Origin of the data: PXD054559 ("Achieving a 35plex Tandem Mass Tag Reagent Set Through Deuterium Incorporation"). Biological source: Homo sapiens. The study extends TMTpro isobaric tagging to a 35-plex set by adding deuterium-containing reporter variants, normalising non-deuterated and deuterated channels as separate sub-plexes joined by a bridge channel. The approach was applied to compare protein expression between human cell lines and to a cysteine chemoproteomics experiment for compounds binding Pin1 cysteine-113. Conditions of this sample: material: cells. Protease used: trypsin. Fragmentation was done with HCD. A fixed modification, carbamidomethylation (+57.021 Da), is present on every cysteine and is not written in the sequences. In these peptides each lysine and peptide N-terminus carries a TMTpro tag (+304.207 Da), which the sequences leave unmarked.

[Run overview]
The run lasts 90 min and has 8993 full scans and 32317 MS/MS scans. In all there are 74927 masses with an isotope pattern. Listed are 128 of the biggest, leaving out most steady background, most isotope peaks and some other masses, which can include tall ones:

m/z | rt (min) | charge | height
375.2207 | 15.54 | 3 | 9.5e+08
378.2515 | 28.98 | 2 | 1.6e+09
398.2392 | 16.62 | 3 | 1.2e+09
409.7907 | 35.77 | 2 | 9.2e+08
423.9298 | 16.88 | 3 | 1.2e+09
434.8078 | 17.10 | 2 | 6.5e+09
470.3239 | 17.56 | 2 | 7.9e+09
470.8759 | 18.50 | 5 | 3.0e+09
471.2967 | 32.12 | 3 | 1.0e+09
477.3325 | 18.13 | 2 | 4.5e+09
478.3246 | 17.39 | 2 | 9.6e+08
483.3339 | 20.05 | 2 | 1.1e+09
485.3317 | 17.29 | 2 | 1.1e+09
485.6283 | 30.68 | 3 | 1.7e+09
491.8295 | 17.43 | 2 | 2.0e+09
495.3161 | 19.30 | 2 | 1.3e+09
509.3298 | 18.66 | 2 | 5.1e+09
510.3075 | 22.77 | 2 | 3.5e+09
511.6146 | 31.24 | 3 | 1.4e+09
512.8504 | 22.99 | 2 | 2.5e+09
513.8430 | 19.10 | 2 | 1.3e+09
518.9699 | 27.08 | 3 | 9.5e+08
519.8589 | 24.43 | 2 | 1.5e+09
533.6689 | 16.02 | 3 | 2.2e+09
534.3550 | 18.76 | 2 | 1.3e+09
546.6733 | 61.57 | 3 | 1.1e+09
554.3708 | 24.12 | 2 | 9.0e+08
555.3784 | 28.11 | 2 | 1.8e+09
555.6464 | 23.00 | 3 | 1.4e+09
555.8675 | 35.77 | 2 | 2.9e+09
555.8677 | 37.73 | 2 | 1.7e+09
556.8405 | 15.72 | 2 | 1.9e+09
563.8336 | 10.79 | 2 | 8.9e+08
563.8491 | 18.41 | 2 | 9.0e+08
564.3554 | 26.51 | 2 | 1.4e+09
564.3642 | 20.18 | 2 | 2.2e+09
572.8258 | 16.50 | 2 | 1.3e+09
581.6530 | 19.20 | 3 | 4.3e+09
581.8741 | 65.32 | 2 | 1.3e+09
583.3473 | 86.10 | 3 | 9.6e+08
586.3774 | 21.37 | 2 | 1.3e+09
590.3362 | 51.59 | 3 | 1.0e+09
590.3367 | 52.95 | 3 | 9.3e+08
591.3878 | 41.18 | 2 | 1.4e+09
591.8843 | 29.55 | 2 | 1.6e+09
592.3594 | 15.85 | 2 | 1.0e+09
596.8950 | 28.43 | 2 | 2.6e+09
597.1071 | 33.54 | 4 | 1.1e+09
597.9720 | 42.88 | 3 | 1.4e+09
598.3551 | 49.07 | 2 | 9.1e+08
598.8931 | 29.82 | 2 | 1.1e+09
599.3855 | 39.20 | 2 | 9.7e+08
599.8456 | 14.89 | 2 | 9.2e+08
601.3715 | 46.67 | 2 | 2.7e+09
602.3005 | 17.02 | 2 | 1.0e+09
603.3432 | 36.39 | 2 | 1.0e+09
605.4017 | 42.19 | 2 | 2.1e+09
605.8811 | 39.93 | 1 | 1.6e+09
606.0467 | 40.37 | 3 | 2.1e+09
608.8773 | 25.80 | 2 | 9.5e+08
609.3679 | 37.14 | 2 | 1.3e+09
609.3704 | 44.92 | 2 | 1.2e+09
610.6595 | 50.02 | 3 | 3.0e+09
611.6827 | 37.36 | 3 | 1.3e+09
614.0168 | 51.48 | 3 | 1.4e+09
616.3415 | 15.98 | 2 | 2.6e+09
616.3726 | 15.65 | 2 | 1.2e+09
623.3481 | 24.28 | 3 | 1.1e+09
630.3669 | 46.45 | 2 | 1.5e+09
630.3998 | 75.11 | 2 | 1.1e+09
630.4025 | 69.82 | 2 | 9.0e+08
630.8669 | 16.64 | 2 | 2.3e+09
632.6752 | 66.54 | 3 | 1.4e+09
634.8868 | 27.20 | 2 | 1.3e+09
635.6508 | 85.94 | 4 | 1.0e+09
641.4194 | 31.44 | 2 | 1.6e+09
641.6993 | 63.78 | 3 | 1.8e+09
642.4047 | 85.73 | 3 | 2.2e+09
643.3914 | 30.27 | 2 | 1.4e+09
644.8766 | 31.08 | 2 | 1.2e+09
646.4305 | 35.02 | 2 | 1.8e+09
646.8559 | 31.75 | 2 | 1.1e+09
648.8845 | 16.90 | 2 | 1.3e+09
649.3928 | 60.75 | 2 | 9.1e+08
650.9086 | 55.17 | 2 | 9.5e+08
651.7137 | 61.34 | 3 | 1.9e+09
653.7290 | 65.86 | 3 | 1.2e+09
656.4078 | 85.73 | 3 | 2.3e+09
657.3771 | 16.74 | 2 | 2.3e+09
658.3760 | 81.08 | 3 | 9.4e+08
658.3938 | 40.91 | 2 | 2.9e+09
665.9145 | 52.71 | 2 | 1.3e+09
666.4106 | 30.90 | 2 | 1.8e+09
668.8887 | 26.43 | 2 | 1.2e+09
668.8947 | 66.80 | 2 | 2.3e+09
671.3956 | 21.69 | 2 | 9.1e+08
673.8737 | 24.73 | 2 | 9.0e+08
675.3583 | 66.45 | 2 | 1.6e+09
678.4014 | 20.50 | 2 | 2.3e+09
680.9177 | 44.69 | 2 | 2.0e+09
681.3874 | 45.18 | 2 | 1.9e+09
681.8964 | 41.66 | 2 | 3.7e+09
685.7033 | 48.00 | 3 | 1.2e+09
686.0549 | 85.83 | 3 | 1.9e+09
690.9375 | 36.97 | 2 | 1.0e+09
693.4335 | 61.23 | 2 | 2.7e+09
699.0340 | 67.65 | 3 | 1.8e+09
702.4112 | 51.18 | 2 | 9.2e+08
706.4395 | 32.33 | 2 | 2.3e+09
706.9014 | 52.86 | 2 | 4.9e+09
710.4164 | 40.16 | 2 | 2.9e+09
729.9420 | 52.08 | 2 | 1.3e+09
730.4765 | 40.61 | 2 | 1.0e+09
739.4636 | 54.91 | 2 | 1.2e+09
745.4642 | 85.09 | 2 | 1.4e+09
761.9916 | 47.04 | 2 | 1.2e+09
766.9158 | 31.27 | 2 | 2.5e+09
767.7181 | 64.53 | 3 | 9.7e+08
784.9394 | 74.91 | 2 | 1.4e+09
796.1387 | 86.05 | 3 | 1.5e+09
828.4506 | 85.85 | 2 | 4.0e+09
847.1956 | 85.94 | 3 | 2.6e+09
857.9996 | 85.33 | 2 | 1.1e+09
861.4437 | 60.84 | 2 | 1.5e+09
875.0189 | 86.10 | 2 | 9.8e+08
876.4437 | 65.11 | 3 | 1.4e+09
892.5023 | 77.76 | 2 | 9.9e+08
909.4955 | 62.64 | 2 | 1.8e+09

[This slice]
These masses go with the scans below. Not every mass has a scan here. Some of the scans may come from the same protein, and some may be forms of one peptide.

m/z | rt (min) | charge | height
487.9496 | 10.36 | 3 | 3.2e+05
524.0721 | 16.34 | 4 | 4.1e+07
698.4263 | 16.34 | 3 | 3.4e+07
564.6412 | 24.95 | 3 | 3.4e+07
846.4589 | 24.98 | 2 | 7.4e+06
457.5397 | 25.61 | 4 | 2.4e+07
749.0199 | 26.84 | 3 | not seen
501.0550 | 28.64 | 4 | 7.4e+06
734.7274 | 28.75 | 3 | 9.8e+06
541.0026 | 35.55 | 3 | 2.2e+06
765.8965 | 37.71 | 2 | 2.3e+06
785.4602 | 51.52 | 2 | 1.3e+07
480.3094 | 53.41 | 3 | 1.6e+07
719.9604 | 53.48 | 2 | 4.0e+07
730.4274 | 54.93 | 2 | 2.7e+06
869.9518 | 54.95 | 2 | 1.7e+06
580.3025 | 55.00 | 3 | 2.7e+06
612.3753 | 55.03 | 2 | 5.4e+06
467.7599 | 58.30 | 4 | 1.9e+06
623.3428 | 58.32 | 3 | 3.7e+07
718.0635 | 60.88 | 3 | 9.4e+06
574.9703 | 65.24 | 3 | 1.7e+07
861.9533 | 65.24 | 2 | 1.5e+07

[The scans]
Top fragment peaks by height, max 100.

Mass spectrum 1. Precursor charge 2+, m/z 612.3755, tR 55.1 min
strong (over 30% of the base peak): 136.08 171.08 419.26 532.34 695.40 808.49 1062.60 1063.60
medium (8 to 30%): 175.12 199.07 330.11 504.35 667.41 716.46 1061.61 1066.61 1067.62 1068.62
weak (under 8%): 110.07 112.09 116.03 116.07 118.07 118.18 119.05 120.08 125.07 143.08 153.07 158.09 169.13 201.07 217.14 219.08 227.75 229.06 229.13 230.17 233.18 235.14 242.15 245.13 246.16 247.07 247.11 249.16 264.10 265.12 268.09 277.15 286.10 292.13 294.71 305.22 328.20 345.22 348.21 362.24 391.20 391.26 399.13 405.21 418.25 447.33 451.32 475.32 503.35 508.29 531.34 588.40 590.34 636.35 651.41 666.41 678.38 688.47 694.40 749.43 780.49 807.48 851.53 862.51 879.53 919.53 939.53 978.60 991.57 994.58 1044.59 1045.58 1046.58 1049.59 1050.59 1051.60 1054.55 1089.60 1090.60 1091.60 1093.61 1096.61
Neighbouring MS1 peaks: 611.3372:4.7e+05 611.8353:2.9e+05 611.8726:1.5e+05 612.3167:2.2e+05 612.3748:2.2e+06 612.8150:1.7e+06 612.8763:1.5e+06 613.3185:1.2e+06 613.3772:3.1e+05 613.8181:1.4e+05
Proposed peptide: GILQYVAR [confident]
Fragment assignments:
175.12  y1+
246.16  y2+
345.22  y3+
508.29  y4+
636.35  y5+
749.43  y6+
862.51  y7+
362.24  b1+
475.32  b2+
588.40  b3+
716.46  b4+
879.53  b5+
978.60  b6+
158.09  y1-NH3+
229.13  y2-NH3+
328.20  y3-NH3+
447.33  a2+
688.47  a4+
851.53  a5+
112.09  immonium R-NH3
136.08  immonium Y
305.22  cleaved tag

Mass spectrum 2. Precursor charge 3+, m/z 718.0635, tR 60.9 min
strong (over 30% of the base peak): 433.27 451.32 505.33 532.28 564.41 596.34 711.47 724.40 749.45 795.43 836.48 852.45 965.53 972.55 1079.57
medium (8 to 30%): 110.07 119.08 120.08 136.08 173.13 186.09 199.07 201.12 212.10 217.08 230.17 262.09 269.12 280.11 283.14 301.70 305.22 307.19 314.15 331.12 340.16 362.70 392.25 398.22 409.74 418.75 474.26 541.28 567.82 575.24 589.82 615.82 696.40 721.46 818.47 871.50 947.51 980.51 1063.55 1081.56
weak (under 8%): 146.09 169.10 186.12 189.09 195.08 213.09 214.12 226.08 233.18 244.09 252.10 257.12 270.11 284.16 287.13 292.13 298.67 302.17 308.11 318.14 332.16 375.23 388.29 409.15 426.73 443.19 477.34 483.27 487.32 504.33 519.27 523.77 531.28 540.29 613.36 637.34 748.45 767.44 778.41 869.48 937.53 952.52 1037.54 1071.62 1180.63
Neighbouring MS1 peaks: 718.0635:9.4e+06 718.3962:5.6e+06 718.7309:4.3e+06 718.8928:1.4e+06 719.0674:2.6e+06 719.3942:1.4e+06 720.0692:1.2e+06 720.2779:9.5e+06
Proposed peptide: QYQAGQTVTCFLK [confident]
Fragment assignments:
451.32  y1+
564.41  y2+
711.47  y3+
871.50  y4+
972.55  y5+
1071.62  y6+
433.27  b1+
596.34  b2+
724.40  b3+
795.43  b4+
852.45  b5+
980.51  b6+
1081.56  b7+
1180.63  b8+
778.41  b4-NH3+
1063.55  b7-H2O+
696.40  a3+
767.44  a4+
952.52  a6+
257.12  internal-QAG
269.12  internal-GQT-H2O
284.16  internal-TVT-H2O
287.13  internal-GQT
302.17  internal-TVT
409.15  internal-TCF
120.08  immonium F
136.08  immonium Y
305.22  cleaved tag

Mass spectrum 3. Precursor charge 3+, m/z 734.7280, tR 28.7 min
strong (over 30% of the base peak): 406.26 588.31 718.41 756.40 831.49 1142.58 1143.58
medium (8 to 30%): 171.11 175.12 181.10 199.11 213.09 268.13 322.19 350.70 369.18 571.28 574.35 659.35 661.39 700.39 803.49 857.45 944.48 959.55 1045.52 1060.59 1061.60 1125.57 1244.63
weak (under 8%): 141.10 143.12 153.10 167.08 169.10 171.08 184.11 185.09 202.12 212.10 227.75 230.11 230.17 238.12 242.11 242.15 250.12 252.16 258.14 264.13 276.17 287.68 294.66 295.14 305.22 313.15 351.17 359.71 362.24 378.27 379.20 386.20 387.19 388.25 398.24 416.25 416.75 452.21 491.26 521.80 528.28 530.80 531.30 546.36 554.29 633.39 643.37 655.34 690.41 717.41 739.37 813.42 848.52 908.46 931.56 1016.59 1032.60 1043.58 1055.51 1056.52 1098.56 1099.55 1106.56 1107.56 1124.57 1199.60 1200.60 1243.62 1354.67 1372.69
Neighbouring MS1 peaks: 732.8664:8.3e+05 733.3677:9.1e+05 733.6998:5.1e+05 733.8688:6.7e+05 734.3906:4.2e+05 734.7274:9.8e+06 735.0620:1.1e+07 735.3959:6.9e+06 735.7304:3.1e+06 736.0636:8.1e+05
Proposed peptide: TPASGLQTPTSTPAPGSATR [confident]
Fragment assignments:
175.12  y1+
276.17  y2+
491.26  y5+
588.31  y6+
294.66  y6++
659.35  y7+
756.40  y8+
857.45  y9+
944.48  y10+
1045.52  y11+
1142.58  y12+
1243.62  y13+
406.26  b1+
574.35  b3+
661.39  b4+
718.41  b5+
831.49  b6+
959.55  b7+
1060.59  b8+
571.28  y6-NH3+
739.37  y8-NH3+
1124.57  y12-H2O+
1354.67  y14-NH3+
643.37  b4-H2O+
700.39  b5-H2O+
378.27  a1+
546.36  a3+
633.39  a4+
690.41  a5+
803.49  a6+
931.56  a7+
1032.60  a8+
141.10  internal-PA-CO
143.12  internal-GL-CO
169.10  internal-PA
171.11  internal-GL
181.10  internal-TP-H2O
199.11  internal-TP
202.12  internal-QT-CO
212.10  internal-QT-H2O
230.11  internal-QT
242.11  internal-PGS
242.15  internal-LQ
258.14  internal-SGL
313.15  internal-PASG
386.20  internal-SGLQ
387.19  internal-TPTS
305.22  cleaved tag
1061.60  b8+ isotope
1143.58  y12+ isotope
1244.63  y13+ isotope

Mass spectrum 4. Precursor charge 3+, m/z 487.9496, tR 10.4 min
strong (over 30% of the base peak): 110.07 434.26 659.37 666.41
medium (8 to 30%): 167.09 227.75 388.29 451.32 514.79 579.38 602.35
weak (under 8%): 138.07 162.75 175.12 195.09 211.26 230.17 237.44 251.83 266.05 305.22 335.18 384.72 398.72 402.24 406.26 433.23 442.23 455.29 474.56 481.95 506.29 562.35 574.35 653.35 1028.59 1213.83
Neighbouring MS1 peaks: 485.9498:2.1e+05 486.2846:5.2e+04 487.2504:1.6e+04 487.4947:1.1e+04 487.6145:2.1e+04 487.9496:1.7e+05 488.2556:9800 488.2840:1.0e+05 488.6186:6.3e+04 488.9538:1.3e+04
Proposed peptide: EPAGHSQK [confident]
Fragment assignments:
451.32  y1+
579.38  y2+
666.41  y3+
402.24  y4++
1028.59  y7+
514.79  y7++
434.26  b1+
602.35  b3+
659.37  b4+
398.72  b5++
442.23  b6++
562.35  y2-NH3+
433.23  b6-H2O++
406.26  a1+
574.35  a3+
481.95  p-H2O+++
167.09  internal-GH-CO
195.09  internal-GH
110.07  immonium H

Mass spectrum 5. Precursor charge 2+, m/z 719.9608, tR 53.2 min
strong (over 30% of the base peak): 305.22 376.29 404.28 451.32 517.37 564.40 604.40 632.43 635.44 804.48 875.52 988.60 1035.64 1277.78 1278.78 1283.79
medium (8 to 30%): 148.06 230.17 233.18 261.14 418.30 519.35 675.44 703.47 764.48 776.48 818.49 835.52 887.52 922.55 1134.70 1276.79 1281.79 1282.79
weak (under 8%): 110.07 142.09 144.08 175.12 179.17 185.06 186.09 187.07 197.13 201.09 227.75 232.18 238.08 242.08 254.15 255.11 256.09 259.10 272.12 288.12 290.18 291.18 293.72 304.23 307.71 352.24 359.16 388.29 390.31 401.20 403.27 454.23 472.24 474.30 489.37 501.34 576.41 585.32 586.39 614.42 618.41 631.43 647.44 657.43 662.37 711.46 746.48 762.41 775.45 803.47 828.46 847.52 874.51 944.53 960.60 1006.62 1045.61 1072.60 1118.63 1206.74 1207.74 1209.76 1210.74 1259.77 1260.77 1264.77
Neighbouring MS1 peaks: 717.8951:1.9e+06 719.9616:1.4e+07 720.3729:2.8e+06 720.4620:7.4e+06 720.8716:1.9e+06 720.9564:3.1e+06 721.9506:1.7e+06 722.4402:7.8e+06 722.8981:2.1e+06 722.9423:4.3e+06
Proposed peptide: VLSAEALK [confident]
Fragment assignments:
451.32  y1+
564.40  y2+
635.44  y3+
764.48  y4+
835.52  y5+
922.55  y6+
1035.64  y7+
404.28  b1+
517.37  b2+
604.40  b3+
675.44  b4+
804.48  b5+
875.52  b6+
988.60  b7+
618.41  y3-NH3+
746.48  y4-H2O+
818.49  y5-NH3+
586.39  b3-H2O+
657.43  b4-H2O+
376.29  a1+
489.37  a2+
576.41  a3+
647.44  a4+
776.48  a5+
847.52  a6+
960.60  a7+
201.09  internal-AE
272.12  internal-AEA
288.12  internal-SAE
359.16  internal-SAEA
401.20  internal-LSAE
305.22  cleaved tag

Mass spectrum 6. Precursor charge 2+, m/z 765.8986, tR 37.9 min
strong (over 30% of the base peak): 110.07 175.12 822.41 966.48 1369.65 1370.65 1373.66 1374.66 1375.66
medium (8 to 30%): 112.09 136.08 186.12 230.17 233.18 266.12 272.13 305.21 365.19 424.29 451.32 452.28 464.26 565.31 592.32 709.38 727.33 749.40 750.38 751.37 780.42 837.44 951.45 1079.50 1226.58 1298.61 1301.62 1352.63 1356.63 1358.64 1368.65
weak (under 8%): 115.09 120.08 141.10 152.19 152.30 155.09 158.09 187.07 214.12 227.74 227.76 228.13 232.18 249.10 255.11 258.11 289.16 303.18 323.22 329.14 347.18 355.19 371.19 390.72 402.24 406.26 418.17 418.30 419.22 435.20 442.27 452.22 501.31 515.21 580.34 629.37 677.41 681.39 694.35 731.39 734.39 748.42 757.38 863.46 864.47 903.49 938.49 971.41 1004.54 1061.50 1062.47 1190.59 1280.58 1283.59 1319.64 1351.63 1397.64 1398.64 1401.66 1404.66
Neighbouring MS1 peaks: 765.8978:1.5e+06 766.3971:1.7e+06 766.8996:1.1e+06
Proposed peptide: FQEAGELYNR [confident]
Fragment assignments:
175.12  y1+
289.16  y2+
452.22  y3+
565.31  y4+
694.35  y5+
751.37  y6+
822.41  y7+
951.45  y8+
1079.50  y9+
452.28  b1+
580.34  b2+
709.38  b3+
780.42  b4+
837.44  b5+
966.48  b6+
158.09  y1-NH3+
272.13  y2-NH3+
435.20  y3-NH3+
1061.50  y9-H2O+
1062.47  y9-NH3+
424.29  a1+
681.39  a3+
938.49  a6+
757.38  p-NH3++
258.11  internal-EAG
329.14  internal-QEA
371.19  internal-AGEL
112.09  immonium R-NH3
120.08  immonium F
136.08  immonium Y
305.21  cleaved tag

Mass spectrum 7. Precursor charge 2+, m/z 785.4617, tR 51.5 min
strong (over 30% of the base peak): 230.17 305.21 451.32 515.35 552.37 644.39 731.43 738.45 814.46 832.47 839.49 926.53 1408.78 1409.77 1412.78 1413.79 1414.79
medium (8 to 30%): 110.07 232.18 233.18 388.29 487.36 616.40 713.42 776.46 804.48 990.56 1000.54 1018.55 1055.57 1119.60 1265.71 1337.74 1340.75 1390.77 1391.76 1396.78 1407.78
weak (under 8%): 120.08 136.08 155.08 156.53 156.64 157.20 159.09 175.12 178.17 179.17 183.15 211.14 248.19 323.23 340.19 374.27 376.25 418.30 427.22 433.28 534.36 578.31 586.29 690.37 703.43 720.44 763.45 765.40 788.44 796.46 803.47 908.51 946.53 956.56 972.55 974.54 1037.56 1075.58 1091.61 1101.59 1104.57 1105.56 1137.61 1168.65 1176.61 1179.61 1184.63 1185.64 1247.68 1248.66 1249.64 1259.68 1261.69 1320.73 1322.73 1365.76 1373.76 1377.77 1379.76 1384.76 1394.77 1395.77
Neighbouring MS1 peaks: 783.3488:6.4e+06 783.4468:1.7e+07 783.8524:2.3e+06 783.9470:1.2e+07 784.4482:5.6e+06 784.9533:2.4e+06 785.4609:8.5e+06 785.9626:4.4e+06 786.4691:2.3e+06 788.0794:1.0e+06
Proposed peptide: PLESTWTK [confident]
Fragment assignments:
451.32  y1+
552.37  y2+
738.45  y3+
839.49  y4+
926.53  y5+
1055.57  y6+
1168.65  y7+
515.35  b2+
644.39  b3+
731.43  b4+
832.47  b5+
1018.55  b6+
1119.60  b7+
534.36  y2-H2O+
720.44  y3-H2O+
908.51  y5-H2O+
1037.56  y6-H2O+
713.42  b4-H2O+
814.46  b5-H2O+
1000.54  b6-H2O+
1101.59  b7-H2O+
374.27  a1+
487.36  a2+
616.40  a3+
703.43  a4+
804.48  a5+
990.56  a6+
1091.61  a7+
776.46  p-H2O++
159.09  immonium W
305.21  cleaved tag

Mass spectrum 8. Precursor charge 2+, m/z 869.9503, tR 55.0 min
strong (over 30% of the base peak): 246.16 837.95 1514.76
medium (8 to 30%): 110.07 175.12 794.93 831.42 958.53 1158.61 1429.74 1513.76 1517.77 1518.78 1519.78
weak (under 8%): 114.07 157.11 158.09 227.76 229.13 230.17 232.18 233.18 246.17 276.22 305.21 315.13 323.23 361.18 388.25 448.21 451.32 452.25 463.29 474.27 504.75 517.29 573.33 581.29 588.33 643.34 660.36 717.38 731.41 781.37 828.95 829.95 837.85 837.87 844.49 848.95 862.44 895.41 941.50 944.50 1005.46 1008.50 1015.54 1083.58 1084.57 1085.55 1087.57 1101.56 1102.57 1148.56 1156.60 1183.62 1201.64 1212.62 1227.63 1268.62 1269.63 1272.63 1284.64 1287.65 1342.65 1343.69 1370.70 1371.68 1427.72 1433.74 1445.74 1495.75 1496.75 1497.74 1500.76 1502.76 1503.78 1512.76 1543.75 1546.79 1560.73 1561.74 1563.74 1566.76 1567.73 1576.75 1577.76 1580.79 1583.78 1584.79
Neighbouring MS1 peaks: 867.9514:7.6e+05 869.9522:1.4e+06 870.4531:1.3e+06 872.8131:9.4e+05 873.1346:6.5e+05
Proposed peptide: M[+15.9949]EAENLASVIDAR [confident]
Fragment assignments:
175.12  y1+
246.16  y2+
361.18  y3+
474.27  y4+
573.33  y5+
660.36  y6+
731.41  y7+
844.49  y8+
958.53  y9+
1087.57  y10+
1158.61  y11+
1287.65  y12+
452.25  b1+
581.29  b2+
781.37  b4+
895.41  b5+
1008.50  b6+
157.11  y1-H2O+
158.09  y1-NH3+
229.13  y2-NH3+
643.34  y6-NH3+
941.50  y9-NH3+
517.29  b2-CH4SO+
588.33  b3-CH4SO+
717.38  b4-CH4SO+
831.42  b5-CH4SO+
944.50  b6-CH4SO+
1015.54  b7-CH4SO+
1102.57  b8-CH4SO+
1148.56  b8-H2O+
1201.64  b9-CH4SO+
1546.79  b12-H2O+
837.95  p-CH4SO++
315.13  internal-AEN
305.21  cleaved tag

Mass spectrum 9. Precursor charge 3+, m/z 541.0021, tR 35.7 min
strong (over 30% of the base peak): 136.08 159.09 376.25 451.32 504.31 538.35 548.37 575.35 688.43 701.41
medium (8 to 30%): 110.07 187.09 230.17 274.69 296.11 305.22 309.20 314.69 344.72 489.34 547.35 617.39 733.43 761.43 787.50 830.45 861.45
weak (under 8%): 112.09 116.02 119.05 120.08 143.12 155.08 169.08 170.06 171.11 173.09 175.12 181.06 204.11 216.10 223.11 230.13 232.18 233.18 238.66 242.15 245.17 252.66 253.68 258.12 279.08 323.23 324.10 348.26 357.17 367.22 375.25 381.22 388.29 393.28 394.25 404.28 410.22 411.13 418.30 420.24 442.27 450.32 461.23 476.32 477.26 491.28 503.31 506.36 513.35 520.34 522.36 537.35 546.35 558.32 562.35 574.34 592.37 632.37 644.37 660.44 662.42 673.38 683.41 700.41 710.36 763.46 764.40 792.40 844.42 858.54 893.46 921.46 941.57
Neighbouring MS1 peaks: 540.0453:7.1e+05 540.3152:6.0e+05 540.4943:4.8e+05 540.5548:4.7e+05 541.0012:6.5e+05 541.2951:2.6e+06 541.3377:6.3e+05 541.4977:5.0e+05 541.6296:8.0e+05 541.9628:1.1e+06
Proposed peptide: AIQAVATNPK [confident]
Fragment assignments:
451.32  y1+
548.37  y2+
274.69  y2++
662.42  y3+
763.46  y4+
376.25  b1+
489.34  b2+
617.39  b3+
688.43  b4+
787.50  b5+
858.54  b6+
558.32  y8-NH3++
941.57  b7-H2O+
348.26  a1+
660.44  a4+
242.15  internal-AVA
305.22  cleaved tag
Probable second peptide in the scan: AQAWCYSK [z=3] - b2+ 504.31, y2+ 538.35, b3+ 575.35, y3+ 701.41, b4+ 761.43, y4+ 861.45, b5+ 921.46

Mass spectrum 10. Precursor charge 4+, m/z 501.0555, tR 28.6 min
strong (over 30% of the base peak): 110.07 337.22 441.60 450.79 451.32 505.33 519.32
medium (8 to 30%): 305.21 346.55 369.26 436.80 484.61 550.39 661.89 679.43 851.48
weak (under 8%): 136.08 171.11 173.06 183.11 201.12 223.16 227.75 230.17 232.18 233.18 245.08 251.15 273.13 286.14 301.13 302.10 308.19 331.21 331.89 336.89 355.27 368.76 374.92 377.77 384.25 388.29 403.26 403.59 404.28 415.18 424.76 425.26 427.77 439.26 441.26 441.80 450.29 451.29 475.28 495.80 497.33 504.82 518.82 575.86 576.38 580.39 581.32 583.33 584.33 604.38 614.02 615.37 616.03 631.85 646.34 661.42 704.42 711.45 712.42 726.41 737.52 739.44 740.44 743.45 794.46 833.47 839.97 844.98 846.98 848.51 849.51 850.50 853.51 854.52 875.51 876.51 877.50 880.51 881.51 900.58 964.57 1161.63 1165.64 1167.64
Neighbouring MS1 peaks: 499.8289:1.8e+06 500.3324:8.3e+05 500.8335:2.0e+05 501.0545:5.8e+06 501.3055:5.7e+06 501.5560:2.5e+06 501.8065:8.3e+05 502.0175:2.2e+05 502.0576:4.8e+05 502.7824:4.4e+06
Proposed peptide: KYHIGDEVK [confident]
Fragment assignments:
451.32  y1+
550.39  y2+
679.43  y3+
794.46  y4+
851.48  y5+
964.57  y6+
737.52  b1+
369.26  b1++
900.58  b2+
450.79  b2++
519.32  b3++
346.55  b3+++
575.86  b4++
384.25  b4+++
604.38  b5++
403.26  b5+++
661.89  b6++
441.60  b6+++
726.41  b7++
484.61  b7+++
661.42  y3-H2O+
331.21  y3-H2O++
833.47  y5-H2O+
171.11  internal-IG
173.06  internal-GD
223.16  internal-HI-CO
245.08  internal-DE
251.15  internal-HI
273.13  internal-YH-CO
286.14  internal-IGD
301.13  internal-YH
302.10  internal-GDE
415.18  internal-IGDE
110.07  immonium H
136.08  immonium Y
305.21  cleaved tag
403.59  b5+++ isotope

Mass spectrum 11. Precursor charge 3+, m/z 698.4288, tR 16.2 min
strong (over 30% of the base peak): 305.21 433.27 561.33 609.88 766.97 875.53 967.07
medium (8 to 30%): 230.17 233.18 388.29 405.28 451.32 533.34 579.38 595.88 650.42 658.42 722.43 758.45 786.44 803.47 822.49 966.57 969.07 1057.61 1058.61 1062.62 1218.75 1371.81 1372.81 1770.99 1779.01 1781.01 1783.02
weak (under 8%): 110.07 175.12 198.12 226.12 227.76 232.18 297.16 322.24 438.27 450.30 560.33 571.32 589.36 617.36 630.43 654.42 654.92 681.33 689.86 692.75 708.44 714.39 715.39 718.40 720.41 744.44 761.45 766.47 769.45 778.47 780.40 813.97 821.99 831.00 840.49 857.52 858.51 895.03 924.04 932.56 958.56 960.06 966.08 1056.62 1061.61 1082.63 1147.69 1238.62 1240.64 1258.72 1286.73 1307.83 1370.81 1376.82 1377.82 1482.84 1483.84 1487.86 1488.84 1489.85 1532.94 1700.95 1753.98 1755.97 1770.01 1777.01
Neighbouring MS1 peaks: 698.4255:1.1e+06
Proposed peptide: QQPQKPQAQK [confident]
Fragment assignments:
451.32  y1+
579.38  y2+
650.42  y3+
778.47  y4+
875.53  y5+
438.27  y5++
1307.83  y6+
654.42  y6++
1532.94  y8+
766.97  y8++
831.00  y9++
433.27  b1+
561.33  b2+
786.44  b4+
1218.75  b5+
609.88  b5++
722.43  b7++
761.45  y4-NH3+
822.49  y9-NH3++
405.28  a1+
533.34  a2+
758.45  a4+
692.75  p-NH3+++
198.12  internal-QP-CO
226.12  internal-QP
297.16  internal-PQA
658.42  internal-PQK
305.21  cleaved tag
654.92  y6++ isotope

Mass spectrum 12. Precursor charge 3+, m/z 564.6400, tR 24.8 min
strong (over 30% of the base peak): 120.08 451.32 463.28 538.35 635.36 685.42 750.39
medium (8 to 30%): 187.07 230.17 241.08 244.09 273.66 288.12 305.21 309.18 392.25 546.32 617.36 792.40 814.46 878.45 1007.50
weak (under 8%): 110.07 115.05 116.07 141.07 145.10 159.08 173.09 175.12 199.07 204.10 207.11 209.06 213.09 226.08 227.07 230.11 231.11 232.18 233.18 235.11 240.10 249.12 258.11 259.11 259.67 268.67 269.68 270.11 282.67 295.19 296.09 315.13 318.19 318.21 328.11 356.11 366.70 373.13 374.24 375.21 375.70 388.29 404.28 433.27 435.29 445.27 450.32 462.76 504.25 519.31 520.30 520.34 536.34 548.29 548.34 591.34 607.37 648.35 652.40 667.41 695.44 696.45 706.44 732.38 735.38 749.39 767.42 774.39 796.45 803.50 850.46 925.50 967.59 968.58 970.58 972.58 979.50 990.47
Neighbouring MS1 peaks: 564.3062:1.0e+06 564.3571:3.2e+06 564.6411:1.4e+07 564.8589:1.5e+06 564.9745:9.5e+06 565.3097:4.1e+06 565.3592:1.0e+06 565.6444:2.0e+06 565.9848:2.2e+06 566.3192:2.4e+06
Proposed peptide: SATADQEFSK [confident]
Fragment assignments:
451.32  y1+
538.35  y2+
269.68  y2++
685.42  y3+
814.46  y4+
392.25  b1+
463.28  b2+
635.36  b4+
750.39  b5+
878.45  b6+
1007.50  b7+
520.34  y2-H2O+
667.41  y3-H2O+
796.45  y4-H2O+
925.50  y5-NH3+
462.76  y5-H2O++
445.27  b2-H2O+
546.32  b3-H2O+
617.36  b4-H2O+
732.38  b5-H2O+
990.47  b7-NH3+
435.29  a2+
536.34  a3+
607.37  a4+
850.46  a6+
979.50  a7+
145.10  internal-AT-CO
159.08  internal-AD-CO
173.09  internal-AT
187.07  internal-AD
207.11  internal-FS-CO
230.11  internal-QE-CO
235.11  internal-FS
240.10  internal-QE-H2O
244.09  internal-DQ
258.11  internal-QE
270.11  internal-TAD-H2O
288.12  internal-TAD
315.13  internal-ADQ
373.13  internal-DQE
120.08  immonium F
305.21  cleaved tag

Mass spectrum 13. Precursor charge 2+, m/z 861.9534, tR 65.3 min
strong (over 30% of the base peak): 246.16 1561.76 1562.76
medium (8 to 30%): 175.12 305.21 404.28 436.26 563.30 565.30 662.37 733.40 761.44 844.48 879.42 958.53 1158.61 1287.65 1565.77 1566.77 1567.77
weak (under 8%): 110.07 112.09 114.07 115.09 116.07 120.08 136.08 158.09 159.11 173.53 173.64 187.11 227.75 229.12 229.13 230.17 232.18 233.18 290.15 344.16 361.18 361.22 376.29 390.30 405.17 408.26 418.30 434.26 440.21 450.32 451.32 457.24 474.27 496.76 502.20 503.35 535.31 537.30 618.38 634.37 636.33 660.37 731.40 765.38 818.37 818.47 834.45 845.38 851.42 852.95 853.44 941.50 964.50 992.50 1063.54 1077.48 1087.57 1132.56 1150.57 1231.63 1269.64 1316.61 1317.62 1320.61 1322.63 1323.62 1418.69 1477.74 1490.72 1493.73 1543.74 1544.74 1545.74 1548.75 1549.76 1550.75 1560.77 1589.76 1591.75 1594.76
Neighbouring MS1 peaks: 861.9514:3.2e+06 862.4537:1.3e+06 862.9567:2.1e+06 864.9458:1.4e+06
Compared with scan 8, this peptide measures about 15.99 Da lighter. Recurring here: that scan's y4+, y6+, y7+, y8+, y9+, y10+, y11+ and y12+. Shifted by that mass: that scan's b1+ to 436.26, b2+ to 565.30, b4+ to 765.38, b5+ to 879.42, b6+ to 992.50.
Proposed peptide: MEAENLASVIDAR [confident]
Fragment assignments:
175.12  y1+
246.16  y2+
361.18  y3+
474.27  y4+
660.37  y6+
731.40  y7+
844.48  y8+
958.53  y9+
1087.57  y10+
1158.61  y11+
1287.65  y12+
436.26  b1+
565.30  b2+
636.33  b3+
765.38  b4+
879.42  b5+
992.50  b6+
1063.54  b7+
1150.57  b8+
1477.74  b11+
158.09  y1-NH3+
229.13  y2-NH3+
344.16  y3-NH3+
457.24  y4-NH3+
941.50  y9-NH3+
1269.64  y12-H2O+
1132.56  b8-H2O+
1231.63  b9-H2O+
408.26  a1+
537.30  a2+
851.42  a5+
964.50  a6+
852.95  p-H2O++
853.44  p-NH3++
159.11  internal-SV-CO
187.11  internal-SV
229.12  internal-ID
112.09  immonium R-NH3
305.21  cleaved tag

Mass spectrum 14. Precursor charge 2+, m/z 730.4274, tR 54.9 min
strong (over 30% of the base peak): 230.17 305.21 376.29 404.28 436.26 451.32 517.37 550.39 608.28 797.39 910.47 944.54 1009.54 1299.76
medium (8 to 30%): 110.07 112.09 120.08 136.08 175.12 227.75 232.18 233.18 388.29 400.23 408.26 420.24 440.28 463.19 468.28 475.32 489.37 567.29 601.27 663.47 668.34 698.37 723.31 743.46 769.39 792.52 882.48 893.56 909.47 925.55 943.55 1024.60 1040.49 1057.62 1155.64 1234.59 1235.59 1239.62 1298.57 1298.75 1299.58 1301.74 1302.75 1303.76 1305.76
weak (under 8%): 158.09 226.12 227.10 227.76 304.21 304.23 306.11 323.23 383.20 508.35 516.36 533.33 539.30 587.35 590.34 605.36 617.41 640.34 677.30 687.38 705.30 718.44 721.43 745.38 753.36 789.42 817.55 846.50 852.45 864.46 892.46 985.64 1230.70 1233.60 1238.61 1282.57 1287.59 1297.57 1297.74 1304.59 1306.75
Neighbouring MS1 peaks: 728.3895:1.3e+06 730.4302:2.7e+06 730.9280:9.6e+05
Proposed peptide: MMTEIVK [confident]
Fragment assignments:
451.32  y1+
550.39  y2+
663.47  y3+
792.52  y4+
893.56  y5+
1024.60  y6+
436.26  b1+
567.29  b2+
668.34  b3+
797.39  b4+
910.47  b5+
1009.54  b6+
892.46  b5-H2O+
408.26  a1+
539.30  a2+
640.34  a3+
769.39  a4+
882.48  a5+
721.43  p-H2O++
305.21  cleaved tag

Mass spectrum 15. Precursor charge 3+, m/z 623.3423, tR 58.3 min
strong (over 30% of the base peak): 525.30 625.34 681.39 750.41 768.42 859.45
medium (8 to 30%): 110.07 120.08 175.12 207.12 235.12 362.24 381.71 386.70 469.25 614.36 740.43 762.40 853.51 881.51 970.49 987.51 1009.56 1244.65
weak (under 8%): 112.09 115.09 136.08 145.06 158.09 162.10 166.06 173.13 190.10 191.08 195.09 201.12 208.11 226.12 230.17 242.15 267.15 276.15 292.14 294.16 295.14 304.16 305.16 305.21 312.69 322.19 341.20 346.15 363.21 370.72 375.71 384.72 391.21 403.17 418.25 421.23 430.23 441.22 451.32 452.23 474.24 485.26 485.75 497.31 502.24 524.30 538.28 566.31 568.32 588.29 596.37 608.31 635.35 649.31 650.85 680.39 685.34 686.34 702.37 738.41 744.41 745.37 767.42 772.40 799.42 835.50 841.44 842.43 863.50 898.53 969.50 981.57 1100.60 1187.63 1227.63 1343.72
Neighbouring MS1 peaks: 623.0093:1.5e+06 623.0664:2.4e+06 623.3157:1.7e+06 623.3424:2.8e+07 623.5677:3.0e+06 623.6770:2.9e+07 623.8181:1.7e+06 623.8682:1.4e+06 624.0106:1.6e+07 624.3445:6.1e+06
Proposed peptide: GYVGSIQPHGVFFR [confident]
Fragment assignments:
175.12  y1+
322.19  y2+
469.25  y3+
568.32  y4+
625.34  y5+
762.40  y6+
381.71  y6++
859.45  y7+
430.23  y7++
987.51  y8+
1100.60  y9+
1187.63  y10+
1244.65  y11+
1343.72  y12+
362.24  b1+
525.30  b2+
681.39  b4+
768.42  b5+
881.51  b6+
1009.56  b7+
650.85  b10++
158.09  y1-NH3+
305.16  y2-NH3+
452.23  y3-NH3+
608.31  y5-NH3+
745.37  y6-NH3+
842.43  y7-NH3+
970.49  y8-NH3+
485.75  y8-NH3++
1227.63  y11-NH3+
750.41  b5-H2O+
863.50  b6-H2O+
497.31  a2+
596.37  a3+
740.43  a5+
853.51  a6+
981.57  a7+
145.06  internal-GS
173.13  internal-SI-CO
195.09  internal-HG
201.12  internal-SI
207.12  internal-PH-CO
226.12  internal-QP
235.12  internal-PH
242.15  internal-IQ
267.15  internal-FF-CO
292.14  internal-PHG
294.16  internal-HGV
295.14  internal-FF
304.16  internal-GVF
391.21  internal-PHGV
441.22  internal-HGVF
538.28  internal-PHGVF
685.34  internal-PHGVFF
110.07  immonium H
112.09  immonium R-NH3
120.08  immonium F
136.08  immonium Y
305.21  cleaved tag

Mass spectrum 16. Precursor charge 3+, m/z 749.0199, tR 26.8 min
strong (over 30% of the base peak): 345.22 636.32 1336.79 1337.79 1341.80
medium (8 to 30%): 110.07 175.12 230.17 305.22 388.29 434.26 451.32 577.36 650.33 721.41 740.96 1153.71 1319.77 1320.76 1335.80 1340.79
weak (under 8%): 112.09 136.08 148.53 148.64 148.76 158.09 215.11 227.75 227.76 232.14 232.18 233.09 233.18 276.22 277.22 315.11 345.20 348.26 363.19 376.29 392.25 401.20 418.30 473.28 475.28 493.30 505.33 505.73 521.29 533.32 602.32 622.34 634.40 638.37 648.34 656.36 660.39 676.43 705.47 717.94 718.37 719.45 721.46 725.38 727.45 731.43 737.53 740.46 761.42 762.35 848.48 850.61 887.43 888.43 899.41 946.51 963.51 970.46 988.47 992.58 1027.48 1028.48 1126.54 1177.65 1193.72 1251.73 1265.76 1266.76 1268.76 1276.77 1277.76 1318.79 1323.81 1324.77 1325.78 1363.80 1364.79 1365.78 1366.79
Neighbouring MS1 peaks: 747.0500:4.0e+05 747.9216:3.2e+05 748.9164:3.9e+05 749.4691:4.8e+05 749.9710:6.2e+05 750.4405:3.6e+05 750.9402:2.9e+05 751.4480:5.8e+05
Proposed peptide: STYCATMVQHCEALNR [fairly confident]
Fragment assignments:
175.12  y1+
473.28  y4+
602.32  y5+
762.35  y6+
899.41  y7+
1027.48  y8+
1126.54  y9+
392.25  b1+
493.30  b2+
656.36  b3+
887.43  b5+
988.47  b6+
158.09  y1-NH3+
505.73  y8-NH3++
475.28  b2-H2O+
970.46  b6-H2O+
110.07  immonium H
112.09  immonium R-NH3
136.08  immonium Y
305.22  cleaved tag
888.43  b5+ isotope
1028.48  y8+ isotope

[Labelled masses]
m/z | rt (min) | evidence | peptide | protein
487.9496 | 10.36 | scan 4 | EPAGHSQK | PDCD11
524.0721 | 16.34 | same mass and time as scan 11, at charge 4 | QQPQKPQAQK | PDCD11
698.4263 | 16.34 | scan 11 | QQPQKPQAQK | PDCD11
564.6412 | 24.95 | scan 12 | SATADQEFSK | PANK4
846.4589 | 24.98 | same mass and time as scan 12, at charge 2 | SATADQEFSK | PANK4
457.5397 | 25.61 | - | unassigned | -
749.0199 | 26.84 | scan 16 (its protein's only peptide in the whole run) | STYCATMVQHCEALNR | GPN3 (rests on one peptide)
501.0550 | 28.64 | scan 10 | KYHIGDEVK | PDCD11
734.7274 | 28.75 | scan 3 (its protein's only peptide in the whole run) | TPASGLQTPTSTPAPGSATR | ESS2 (rests on one peptide)
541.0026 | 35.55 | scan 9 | AIQAVATNPK | UTP25
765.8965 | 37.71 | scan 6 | FQEAGELYNR | PDCD11
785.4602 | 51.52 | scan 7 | PLESTWTK | UTP25
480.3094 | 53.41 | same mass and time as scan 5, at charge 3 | VLSAEALK | PDCD11
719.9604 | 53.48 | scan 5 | VLSAEALK | PDCD11
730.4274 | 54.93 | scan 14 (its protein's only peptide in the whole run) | MMTEIVK | DIAPH2 (rests on one peptide)
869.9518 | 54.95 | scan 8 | M[+15.9949]EAENLASVIDAR | UTP25
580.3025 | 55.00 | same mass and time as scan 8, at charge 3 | M[+15.9949]EAENLASVIDAR | UTP25
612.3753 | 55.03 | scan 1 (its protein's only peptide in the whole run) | GILQYVAR | SPATA20 (rests on one peptide)
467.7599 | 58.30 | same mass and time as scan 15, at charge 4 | GYVGSIQPHGVFFR | PDCD11
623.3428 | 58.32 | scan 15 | GYVGSIQPHGVFFR | PDCD11
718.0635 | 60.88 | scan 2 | QYQAGQTVTCFLK | PDCD11
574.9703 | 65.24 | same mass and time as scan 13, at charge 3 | MEAENLASVIDAR | UTP25
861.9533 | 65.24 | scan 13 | MEAENLASVIDAR | UTP25

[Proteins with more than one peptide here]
- Scans 2, 4, 5, 6, 10, 11 and 15: 7 peptides of Protein RRP5 homolog (PDCD11, Q14690). These scans cover residues 178-185, 496-504, 621-628, 1145-1157, 1329-1342, 1458-1467 and 1707-1716 of its 1871 residues.
- Scans 7, 8, 9 and 13: 3 peptides of U3 small nucleolar RNA-associated protein 25 homolog (UTP25, Q68CQ4). These scans cover residues 202-211, 252-259 and 582-594 of its 756 residues.